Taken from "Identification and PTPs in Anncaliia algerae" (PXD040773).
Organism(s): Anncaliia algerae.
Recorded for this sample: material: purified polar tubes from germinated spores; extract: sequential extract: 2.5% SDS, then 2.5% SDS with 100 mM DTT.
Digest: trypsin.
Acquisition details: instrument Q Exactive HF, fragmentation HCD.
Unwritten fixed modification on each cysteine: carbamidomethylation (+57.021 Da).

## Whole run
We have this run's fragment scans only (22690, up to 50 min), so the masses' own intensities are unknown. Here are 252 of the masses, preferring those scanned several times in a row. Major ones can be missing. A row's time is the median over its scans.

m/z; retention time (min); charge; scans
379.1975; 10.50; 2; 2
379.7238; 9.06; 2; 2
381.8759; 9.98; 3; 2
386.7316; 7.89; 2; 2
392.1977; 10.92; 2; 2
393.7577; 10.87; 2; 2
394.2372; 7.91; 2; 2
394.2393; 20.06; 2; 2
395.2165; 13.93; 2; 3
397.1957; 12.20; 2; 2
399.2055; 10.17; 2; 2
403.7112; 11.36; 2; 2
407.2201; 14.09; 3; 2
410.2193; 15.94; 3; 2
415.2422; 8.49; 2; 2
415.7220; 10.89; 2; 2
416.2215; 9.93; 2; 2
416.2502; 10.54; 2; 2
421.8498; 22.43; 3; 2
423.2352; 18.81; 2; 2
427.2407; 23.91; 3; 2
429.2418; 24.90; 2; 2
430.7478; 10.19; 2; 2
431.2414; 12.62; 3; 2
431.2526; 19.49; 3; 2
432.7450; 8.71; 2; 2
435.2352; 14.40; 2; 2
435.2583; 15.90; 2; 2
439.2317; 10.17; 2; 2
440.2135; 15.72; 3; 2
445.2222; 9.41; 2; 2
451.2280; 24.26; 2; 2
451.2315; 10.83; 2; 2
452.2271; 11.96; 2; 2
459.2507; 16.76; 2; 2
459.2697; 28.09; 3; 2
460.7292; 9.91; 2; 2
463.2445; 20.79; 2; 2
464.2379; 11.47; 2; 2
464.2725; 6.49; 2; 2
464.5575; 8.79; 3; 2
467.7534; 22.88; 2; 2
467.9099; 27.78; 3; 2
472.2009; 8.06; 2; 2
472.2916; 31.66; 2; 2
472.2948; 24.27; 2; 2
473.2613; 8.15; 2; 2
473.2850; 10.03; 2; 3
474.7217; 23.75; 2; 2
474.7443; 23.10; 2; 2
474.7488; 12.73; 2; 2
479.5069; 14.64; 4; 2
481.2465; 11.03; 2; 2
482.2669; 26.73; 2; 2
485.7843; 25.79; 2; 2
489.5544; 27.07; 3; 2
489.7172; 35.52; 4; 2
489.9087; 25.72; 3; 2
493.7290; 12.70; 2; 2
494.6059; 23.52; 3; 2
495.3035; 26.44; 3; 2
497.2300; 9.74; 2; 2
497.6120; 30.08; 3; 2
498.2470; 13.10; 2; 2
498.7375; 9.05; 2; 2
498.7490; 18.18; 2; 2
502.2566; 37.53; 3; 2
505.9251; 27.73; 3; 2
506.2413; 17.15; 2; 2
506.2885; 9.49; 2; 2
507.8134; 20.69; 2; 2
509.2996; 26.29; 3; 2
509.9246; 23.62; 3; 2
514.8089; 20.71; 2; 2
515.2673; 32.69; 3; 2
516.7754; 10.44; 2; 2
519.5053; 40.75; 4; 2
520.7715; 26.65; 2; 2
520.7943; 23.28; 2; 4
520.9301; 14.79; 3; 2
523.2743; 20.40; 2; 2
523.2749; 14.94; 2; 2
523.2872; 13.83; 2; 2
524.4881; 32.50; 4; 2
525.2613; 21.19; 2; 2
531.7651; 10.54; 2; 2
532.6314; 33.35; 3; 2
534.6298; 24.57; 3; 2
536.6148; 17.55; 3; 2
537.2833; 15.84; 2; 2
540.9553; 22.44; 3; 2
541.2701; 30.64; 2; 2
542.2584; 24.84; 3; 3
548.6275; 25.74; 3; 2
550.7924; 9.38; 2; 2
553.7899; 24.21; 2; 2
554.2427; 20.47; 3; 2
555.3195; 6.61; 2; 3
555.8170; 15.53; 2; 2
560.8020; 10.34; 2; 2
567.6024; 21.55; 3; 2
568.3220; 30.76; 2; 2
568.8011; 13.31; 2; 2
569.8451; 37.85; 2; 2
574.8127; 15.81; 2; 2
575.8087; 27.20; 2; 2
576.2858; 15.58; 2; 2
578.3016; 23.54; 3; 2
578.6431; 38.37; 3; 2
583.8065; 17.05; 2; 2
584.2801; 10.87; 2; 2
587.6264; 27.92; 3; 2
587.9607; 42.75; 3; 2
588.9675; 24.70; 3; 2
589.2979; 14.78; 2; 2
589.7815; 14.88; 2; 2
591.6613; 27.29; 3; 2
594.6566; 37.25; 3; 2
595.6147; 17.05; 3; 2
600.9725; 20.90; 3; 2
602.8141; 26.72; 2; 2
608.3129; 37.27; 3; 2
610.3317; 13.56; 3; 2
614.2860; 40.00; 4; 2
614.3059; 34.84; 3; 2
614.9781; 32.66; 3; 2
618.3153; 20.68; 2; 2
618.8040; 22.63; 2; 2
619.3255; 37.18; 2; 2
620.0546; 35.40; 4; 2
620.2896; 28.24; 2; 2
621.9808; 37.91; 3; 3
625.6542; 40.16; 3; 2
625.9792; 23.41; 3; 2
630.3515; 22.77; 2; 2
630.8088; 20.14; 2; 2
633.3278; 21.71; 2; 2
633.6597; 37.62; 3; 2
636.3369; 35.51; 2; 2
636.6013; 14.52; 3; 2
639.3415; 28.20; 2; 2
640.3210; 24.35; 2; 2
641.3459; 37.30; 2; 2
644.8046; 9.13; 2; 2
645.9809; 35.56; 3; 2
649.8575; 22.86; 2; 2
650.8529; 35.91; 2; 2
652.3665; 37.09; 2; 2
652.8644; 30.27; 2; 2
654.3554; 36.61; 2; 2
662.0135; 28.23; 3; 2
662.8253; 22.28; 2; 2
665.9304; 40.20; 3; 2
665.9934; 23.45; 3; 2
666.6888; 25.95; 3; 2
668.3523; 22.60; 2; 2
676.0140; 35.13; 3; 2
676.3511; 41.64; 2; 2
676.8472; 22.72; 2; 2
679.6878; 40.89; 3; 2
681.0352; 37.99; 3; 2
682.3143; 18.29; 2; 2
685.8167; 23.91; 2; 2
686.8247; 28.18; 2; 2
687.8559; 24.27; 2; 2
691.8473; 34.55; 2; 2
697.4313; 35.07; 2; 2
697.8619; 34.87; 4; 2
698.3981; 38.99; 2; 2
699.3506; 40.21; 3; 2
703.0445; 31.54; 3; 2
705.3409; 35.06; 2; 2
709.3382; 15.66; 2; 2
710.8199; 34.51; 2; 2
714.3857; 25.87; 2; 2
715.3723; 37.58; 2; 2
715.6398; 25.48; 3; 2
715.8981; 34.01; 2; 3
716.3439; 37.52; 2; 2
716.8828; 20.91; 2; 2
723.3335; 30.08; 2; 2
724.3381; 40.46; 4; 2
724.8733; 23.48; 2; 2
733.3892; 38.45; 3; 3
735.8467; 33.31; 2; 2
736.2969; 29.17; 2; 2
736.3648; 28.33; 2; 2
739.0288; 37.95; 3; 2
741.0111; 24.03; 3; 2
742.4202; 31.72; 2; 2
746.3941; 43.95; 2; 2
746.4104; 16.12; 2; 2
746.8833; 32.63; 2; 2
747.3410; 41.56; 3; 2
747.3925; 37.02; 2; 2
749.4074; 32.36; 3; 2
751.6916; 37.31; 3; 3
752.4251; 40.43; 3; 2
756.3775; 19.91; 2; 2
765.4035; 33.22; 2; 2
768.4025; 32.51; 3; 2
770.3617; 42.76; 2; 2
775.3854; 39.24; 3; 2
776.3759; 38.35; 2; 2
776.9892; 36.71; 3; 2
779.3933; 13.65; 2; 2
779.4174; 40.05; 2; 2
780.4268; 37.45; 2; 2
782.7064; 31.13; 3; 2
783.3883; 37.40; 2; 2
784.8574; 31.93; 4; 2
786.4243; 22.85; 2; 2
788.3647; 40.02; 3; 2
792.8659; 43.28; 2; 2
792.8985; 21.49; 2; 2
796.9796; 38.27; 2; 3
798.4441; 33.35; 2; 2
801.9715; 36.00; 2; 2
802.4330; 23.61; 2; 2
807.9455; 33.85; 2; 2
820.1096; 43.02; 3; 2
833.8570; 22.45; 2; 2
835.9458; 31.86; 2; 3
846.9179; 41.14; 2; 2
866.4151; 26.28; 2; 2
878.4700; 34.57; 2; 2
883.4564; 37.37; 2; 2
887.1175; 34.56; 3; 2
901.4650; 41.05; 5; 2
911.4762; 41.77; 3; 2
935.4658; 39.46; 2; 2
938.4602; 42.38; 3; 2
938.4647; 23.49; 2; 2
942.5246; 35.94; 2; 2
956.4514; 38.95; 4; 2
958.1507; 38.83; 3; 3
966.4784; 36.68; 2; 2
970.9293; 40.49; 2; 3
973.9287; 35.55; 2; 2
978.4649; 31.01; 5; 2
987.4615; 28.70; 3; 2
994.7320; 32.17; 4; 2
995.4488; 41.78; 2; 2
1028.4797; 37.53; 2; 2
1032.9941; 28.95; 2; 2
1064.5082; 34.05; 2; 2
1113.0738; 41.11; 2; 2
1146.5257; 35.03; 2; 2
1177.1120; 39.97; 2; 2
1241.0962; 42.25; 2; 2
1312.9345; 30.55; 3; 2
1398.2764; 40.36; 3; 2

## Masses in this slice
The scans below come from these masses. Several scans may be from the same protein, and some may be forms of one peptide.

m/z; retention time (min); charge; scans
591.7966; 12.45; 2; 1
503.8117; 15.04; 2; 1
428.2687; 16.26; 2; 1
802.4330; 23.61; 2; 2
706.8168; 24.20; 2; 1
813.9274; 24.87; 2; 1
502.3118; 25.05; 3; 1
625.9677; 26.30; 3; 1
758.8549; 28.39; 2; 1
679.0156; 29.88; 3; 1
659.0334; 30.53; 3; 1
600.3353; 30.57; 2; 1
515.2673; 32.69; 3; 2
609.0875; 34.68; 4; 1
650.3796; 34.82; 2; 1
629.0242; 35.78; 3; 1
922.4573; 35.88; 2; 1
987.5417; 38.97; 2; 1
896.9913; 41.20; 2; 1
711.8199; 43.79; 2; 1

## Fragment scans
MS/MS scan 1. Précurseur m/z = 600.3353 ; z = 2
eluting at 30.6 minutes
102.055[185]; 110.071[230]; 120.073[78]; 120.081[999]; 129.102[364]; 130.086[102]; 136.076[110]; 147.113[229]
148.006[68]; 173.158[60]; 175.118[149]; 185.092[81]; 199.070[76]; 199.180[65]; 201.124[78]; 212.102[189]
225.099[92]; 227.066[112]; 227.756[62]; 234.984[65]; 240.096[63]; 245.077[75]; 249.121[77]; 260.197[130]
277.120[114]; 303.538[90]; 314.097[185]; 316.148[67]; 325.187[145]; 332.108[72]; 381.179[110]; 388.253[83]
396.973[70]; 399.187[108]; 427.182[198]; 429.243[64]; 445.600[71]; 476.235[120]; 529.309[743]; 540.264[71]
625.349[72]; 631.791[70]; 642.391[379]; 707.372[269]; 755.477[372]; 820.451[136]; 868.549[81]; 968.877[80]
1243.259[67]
Peptide: EDSLLLPSGIR
How sure: almost certain, 99%
Fragment matches:
ion	m/z
a1+	102.06
y1+	175.12
b2-H2O+	227.07
b2+	245.08
b3-H2O+	314.10
int. DSL	316.15
b3+	332.11
b4-H2O+	427.18
y5+	529.31
b5-H2O+	540.26
y6+	642.39
y7+	755.48
y8+	868.55

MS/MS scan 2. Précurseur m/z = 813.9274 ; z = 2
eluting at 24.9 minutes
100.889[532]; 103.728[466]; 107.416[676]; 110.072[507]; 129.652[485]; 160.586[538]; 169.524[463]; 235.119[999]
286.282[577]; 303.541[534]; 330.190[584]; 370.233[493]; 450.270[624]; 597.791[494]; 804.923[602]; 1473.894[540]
Peptide: HPLLTSENIGDGFVK
How sure: about even, 60%
Fragment matches:
ion	m/z
Imm-H	110.07
b2+	235.12
b3-H2O+	330.19
y4+	450.27
prec-H2O++	804.92

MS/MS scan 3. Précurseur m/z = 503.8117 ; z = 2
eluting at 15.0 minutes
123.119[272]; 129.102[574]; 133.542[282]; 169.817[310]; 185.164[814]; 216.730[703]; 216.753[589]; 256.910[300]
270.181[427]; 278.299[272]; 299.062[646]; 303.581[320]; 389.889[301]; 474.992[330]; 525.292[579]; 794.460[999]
Peptide: VIGVLGVHGR
How sure: highly likely, 90%
Fragment matches:
ion	m/z
a2+	185.16
b3+	270.18
y5+	525.29
y8+	794.46

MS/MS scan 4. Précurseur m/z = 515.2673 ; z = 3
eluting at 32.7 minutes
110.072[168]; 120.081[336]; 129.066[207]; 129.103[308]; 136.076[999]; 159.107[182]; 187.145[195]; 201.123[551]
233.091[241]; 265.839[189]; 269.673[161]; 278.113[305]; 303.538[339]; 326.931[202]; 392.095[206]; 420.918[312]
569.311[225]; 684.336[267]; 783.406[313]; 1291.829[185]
Peptide: YNLEQIVDSLHGR
How sure: highly likely, 90%
Fragment matches:
ion	m/z
Imm-H	110.07
Imm-Y	136.08
b2+	278.11
y5+	569.31
y6+	684.34
y7+	783.41

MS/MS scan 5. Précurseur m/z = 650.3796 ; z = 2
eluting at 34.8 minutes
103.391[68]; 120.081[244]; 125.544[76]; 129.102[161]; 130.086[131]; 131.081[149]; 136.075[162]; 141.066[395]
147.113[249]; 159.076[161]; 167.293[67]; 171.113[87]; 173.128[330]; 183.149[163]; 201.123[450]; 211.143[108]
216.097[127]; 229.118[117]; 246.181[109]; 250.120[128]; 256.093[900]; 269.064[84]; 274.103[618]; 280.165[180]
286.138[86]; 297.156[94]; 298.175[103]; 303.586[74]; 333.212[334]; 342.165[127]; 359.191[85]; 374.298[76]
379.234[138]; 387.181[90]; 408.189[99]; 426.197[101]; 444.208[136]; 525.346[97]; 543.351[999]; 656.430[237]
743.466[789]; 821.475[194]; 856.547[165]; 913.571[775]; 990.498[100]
Peptide: GTDLGISLPISVK
How sure: almost certain, 99%
Fragment matches:
ion	m/z
y1-H2O+	129.10
y1-NH3+	130.09
a2+	131.08
b2-H2O+	141.07
y1+	147.11
b2+	159.08
int. LG	171.11
int. IS-CO	173.13
int. LP-CO	183.15
int. IS	201.12
int. LP	211.14
int. DL	229.12
y2+	246.18
b3-H2O+	256.09
b3+	274.10
int. SLP-H2O	280.17
int. DLG	286.14
int. SLP	298.18
y3+	333.21
b5-H2O+	426.20
b5+	444.21
y5+	543.35
y6+	656.43
y7+	743.47
y8+	856.55
y9+	913.57

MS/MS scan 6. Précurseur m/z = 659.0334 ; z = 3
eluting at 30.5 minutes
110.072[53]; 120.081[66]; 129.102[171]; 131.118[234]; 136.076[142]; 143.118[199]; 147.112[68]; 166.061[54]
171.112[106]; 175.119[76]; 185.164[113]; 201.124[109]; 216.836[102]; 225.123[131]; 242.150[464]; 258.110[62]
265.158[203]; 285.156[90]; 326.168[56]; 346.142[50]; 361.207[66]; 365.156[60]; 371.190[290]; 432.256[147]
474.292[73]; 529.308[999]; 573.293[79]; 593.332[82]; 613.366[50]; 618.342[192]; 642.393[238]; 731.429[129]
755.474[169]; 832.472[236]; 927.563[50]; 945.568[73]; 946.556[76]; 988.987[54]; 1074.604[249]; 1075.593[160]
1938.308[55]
Relative to scan 1, this peptide measures about 775.42 Da heavier. Recurring here: scan 1's y1+, y5+, y6+ and y7+.
Peptide: GINYSIKEDSLLLPSGIR
How sure: highly likely, 90%
Fragment matches:
ion	m/z
Imm-Y	136.08
a2+	143.12
b2+	171.11
y1+	175.12
y5++	265.16
b3+	285.16
y4+	432.26
y5+	529.31
y6+	642.39
y7+	755.47

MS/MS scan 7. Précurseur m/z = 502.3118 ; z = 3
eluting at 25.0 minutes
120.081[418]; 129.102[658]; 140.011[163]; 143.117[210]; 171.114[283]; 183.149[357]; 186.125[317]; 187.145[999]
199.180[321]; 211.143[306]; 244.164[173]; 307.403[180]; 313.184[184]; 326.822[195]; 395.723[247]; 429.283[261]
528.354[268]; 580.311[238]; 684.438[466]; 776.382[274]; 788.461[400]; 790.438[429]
Peptide: IGNPINLVGVVGKPK
How sure: highly likely, 90%
Fragment matches:
ion	m/z
y1-H2O+	129.10
a2+	143.12
b2+	171.11
y2+	244.16
y4+	429.28
y5+	528.35
y7+	684.44

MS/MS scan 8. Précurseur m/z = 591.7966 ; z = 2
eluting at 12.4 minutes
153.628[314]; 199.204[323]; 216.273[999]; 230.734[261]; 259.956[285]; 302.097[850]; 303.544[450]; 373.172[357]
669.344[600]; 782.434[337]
Peptide: ADDVINVSGHR
How sure: highly likely, 90%
Fragment matches:
ion	m/z
b3+	302.10
y6+	669.34
y7+	782.43

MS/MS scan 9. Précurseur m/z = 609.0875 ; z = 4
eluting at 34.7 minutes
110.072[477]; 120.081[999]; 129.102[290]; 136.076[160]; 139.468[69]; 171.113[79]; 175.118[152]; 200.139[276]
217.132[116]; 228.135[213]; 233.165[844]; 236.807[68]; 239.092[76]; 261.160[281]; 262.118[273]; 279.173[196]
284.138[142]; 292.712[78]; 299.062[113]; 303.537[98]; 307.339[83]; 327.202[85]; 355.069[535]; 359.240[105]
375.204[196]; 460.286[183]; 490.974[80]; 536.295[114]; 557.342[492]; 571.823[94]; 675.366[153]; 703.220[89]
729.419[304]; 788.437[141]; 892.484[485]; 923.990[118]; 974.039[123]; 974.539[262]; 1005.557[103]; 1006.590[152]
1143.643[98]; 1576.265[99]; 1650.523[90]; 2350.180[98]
Peptide: LFNLVDKFNVTHLYTAPTAIR
How sure: almost certain, 99%
Fragment matches:
ion	m/z
Imm-H	110.07
Imm-F	120.08
Imm-Y	136.08
y1+	175.12
int. NL-CO	200.14
int. NL	228.14
a2+	233.17
b2+	261.16
int. FN	262.12
y5++	279.17
int. NLV	327.20
y3+	359.24
b3+	375.20
y4+	460.29
y5+	557.34
y10++	571.82
y7+	729.42
y8+	892.48
y16++	923.99
y9+	1005.56

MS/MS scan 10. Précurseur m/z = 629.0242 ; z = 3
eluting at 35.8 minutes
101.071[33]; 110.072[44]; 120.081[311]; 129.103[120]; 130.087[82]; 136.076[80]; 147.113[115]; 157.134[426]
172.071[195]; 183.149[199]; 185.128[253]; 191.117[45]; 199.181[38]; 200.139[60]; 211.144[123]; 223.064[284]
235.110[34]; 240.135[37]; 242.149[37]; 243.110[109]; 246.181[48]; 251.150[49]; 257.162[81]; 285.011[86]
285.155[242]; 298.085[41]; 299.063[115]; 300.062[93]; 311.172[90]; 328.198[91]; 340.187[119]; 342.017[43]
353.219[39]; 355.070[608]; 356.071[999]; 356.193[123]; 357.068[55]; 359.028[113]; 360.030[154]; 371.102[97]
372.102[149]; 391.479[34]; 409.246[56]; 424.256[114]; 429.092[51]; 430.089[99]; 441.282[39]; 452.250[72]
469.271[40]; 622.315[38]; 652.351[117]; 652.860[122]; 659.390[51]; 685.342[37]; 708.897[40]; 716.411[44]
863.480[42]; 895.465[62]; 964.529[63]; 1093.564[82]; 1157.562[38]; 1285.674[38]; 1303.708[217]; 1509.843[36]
Peptide: LAGNILPLETFGHLYVK
How sure: almost certain, 99%
Fragment matches:
ion	m/z
Imm-H	110.07
Imm-F	120.08
y1-H2O+	129.10
y1-NH3+	130.09
Imm-Y	136.08
y1+	147.11
a2+	157.13
b2+	185.13
b3+	242.15
int. AGN	243.11
y2+	246.18
int. GNI	285.16
a4+	328.20
int. PLE	340.19
b4+	356.19
y3+	409.25
a5+	441.28
b5-NH3+	452.25
b5+	469.27
y11++	652.35
y5+	659.39
y12++	708.90
y6+	716.41
y7+	863.48
y8+	964.53
y9+	1093.56
y11+	1303.71

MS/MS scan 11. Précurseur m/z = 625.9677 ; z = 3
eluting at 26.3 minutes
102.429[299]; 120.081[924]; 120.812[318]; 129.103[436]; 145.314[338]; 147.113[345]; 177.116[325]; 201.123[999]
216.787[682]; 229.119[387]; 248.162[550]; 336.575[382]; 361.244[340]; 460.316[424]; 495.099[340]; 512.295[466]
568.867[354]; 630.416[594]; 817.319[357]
Peptide: DGSHICFEDNAAVVITK
How sure: highly likely, 90%
Fragment matches:
ion	m/z
Imm-F	120.08
y1-H2O+	129.10
y1+	147.11
y2+	248.16
y3+	361.24
y4+	460.32
y6+	630.42
b7+	817.32

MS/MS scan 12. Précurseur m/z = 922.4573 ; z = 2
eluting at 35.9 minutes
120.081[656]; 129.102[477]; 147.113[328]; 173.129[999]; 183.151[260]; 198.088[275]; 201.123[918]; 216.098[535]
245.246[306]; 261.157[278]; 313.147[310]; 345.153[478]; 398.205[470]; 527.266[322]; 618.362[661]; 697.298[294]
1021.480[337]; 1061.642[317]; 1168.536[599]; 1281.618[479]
Peptide: TVNTFLFENCPNFLK
How sure: highly likely, 90%
Fragment matches:
ion	m/z
Imm-F	120.08
y1-H2O+	129.10
y1+	147.11
a2+	173.13
int. NT-H2O	198.09
b2+	201.12
int. NT	216.10
b4-H2O+	398.21
y5+	618.36
y8+	1021.48
y9+	1168.54
y10+	1281.62

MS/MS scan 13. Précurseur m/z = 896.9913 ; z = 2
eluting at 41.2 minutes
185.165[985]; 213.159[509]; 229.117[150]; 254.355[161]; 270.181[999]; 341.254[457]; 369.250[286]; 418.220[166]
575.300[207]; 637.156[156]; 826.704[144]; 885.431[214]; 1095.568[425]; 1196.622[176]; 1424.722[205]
Peptide: VIGVVETPLYFLEEGK
How sure: highly likely, 90%
Fragment matches:
ion	m/z
a2+	185.17
b2+	213.16
int. VE	229.12
b3+	270.18
a4+	341.25
b4+	369.25
y5+	575.30
y7+	885.43
y9+	1095.57
y10+	1196.62
y12+	1424.72

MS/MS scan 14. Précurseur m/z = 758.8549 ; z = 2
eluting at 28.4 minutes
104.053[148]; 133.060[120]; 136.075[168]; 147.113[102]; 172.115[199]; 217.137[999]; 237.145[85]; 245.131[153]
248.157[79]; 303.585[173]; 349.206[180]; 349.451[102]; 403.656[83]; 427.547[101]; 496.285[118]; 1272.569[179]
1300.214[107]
Peptide: MIDCDSSVLFTTK
How sure: highly likely, 90%
Fragment matches:
ion	m/z
Imm-M	104.05
y1+	147.11
a2+	217.14
b2+	245.13
y2+	248.16
y3+	349.21
y4+	496.29
y11+	1272.57

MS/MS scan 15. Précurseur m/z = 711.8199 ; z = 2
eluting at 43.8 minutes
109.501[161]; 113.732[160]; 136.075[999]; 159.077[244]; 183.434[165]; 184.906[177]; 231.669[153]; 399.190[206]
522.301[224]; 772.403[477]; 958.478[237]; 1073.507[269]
Peptide: DAYDWYSSIFR
How sure: highly likely, 90%
Fragment matches:
ion	m/z
Imm-Y	136.08
a2+	159.08
y4+	522.30
y6+	772.40
y7+	958.48
y8+	1073.51

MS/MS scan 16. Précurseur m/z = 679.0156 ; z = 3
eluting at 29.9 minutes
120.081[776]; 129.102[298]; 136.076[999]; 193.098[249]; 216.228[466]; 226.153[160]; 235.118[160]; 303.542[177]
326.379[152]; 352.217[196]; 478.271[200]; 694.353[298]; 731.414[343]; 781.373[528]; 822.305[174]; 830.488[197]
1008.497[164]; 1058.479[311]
Peptide: LGIPHNVVFGGYSSESLMK
How sure: highly likely, 90%
Fragment matches:
ion	m/z
Imm-F	120.08
y1-H2O+	129.10
Imm-Y	136.08
int. PH	235.12
y4+	478.27
y6+	694.35
b7+	731.41
y7+	781.37
b8+	830.49
y10+	1058.48

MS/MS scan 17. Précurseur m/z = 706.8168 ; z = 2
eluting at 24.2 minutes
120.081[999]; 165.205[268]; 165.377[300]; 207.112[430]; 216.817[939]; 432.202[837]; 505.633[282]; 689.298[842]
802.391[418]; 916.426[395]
Peptide: FSDFNIQEPCR
How sure: highly likely, 90%
Fragment matches:
ion	m/z
Imm-F	120.08
a2+	207.11
y3+	432.20
y5+	689.30
y6+	802.39
y7+	916.43

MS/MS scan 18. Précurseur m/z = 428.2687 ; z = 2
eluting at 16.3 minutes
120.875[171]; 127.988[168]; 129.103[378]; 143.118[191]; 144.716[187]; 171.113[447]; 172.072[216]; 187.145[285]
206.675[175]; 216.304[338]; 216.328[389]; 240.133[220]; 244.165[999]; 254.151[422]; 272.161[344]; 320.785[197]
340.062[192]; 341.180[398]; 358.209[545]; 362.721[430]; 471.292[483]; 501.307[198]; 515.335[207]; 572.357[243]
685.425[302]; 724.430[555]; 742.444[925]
Peptide: IGTLINPK
How sure: almost certain, 99%
Fragment matches:
ion	m/z
y1-H2O+	129.10
a2+	143.12
b2+	171.11
y2+	244.17
b3-H2O+	254.15
b3+	272.16
y3-NH3+	341.18
y3+	358.21
y7-H2O++	362.72
y4+	471.29
y6+	685.43
y7-H2O+	724.43
y7+	742.44

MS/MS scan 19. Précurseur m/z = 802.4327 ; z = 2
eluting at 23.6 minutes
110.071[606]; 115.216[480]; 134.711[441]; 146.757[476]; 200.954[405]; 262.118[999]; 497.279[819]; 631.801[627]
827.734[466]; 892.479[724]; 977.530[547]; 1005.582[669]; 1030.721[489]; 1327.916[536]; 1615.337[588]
Peptide: FNVTHLYTAPTAIR
How sure: about even, 60%
Fragment matches:
ion	m/z
Imm-H	110.07
b2+	262.12
y8+	892.48
y9+	1005.58

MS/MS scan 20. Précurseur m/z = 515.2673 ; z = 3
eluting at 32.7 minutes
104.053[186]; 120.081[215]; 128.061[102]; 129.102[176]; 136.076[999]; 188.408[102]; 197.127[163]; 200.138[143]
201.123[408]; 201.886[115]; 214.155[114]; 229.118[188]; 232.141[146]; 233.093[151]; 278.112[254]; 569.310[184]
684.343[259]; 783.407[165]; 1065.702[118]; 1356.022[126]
Same precursor as scan 4 and at about the same time. Shared peaks include scan 4's b2+, y5+, y6+ and y7+.
Peptide: YNLEQIVDSLHGR
How sure: highly likely, 90%
Fragment matches:
ion	m/z
Imm-Y	136.08
int. SL	201.12
y2+	232.14
b2+	278.11
y5+	569.31
y6+	684.34
y7+	783.41

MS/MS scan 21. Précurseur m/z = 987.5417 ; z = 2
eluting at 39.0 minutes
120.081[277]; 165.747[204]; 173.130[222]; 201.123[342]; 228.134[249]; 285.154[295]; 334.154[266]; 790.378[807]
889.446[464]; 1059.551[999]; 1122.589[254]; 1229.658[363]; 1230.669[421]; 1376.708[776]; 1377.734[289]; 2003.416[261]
Peptide: TVLNGIFGLGIVGAGTNNTR
How sure: highly likely, 90%
Fragment matches:
ion	m/z
Imm-F	120.08
a2+	173.13
b2+	201.12
int. LN	228.13
int. LNG	285.15
y8+	790.38
y9+	889.45
y11+	1059.55
y13+	1229.66
y13+ M+1	1230.67

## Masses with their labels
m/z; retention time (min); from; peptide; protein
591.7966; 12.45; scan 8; ADDVINVSGHR; acetate--CoA ligase (A0A059F595)
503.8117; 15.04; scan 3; VIGVLGVHGR; Large ribosomal subunit protein uL14 (A0A059F171)
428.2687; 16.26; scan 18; IGTLINPK; acetate--CoA ligase (A0A059F595)
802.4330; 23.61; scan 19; FNVTHLYTAPTAIR (uncertain); acetate--CoA ligase (A0A059F595), if the peptide is right
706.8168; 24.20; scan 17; FSDFNIQEPCR; Uncharacterized protein (A0A059F044)
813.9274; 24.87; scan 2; HPLLTSENIGDGFVK (uncertain); Uncharacterized protein (A0A059F044), if the peptide is right
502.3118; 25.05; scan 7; IGNPINLVGVVGKPK; RPN1 N-terminal domain-containing protein (A0A059EWV9)
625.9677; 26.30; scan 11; DGSHICFEDNAAVVITK; Large ribosomal subunit protein uL14 (A0A059F171)
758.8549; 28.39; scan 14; MIDCDSSVLFTTK; acetate--CoA ligase (A0A059F595)
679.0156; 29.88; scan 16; LGIPHNVVFGGYSSESLMK; acetate--CoA ligase (A0A059F595)
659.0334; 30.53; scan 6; GINYSIKEDSLLLPSGIR; acetate--CoA ligase (A0A059F595)
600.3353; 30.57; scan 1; EDSLLLPSGIR; acetate--CoA ligase (A0A059F595)
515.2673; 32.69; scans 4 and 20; YNLEQIVDSLHGR; RPN1 N-terminal domain-containing protein (A0A059EWV9)
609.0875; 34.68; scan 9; LFNLVDKFNVTHLYTAPTAIR; acetate--CoA ligase (A0A059F595)
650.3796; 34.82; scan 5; GTDLGISLPISVK; Uncharacterized protein (A0A059F044)
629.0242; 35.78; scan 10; LAGNILPLETFGHLYVK; RPN1 N-terminal domain-containing protein (A0A059EWV9)
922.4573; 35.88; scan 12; TVNTFLFENCPNFLK; Uncharacterized protein (A0A059F044)
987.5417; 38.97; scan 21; TVLNGIFGLGIVGAGTNNTR; RPN1 N-terminal domain-containing protein (A0A059EWV9)
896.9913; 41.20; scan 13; VIGVVETPLYFLEEGK; Uncharacterized protein (A0A059F044)
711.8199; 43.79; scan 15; DAYDWYSSIFR; acetate--CoA ligase (A0A059F595)

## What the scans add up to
- Scans 1, 6, 8, 9, 14, 15, 16 and 18: 8 peptides of acetate--CoA ligase (H312_00033, A0A059F595). These scans cover residues 30-48, 50-62, 233-253, 288-298, 360-377, 438-448 and 503-510 of its 560 residues. Scan 19 may belong here too.
- Scans 3 and 11: 2 peptides of Large ribosomal subunit protein uL14 (H312_01879, A0A059F171). These scans cover residues 39-48 and 92-108 of its 140 residues.
- Scans 4, 7, 10, 20 and 21: 4 peptides of RPN1 N-terminal domain-containing protein (H312_03248, A0A059EWV9). These scans cover residues 55-67, 93-109, 635-654 and 761-775 of its 814 residues.
- Scans 5, 12, 13 and 17: 4 peptides of Uncharacterized protein (H312_01970, A0A059F044). These scans cover residues 145-159, 232-244, 784-794 and 955-970 of its 1014 residues. Scan 2 may belong here too.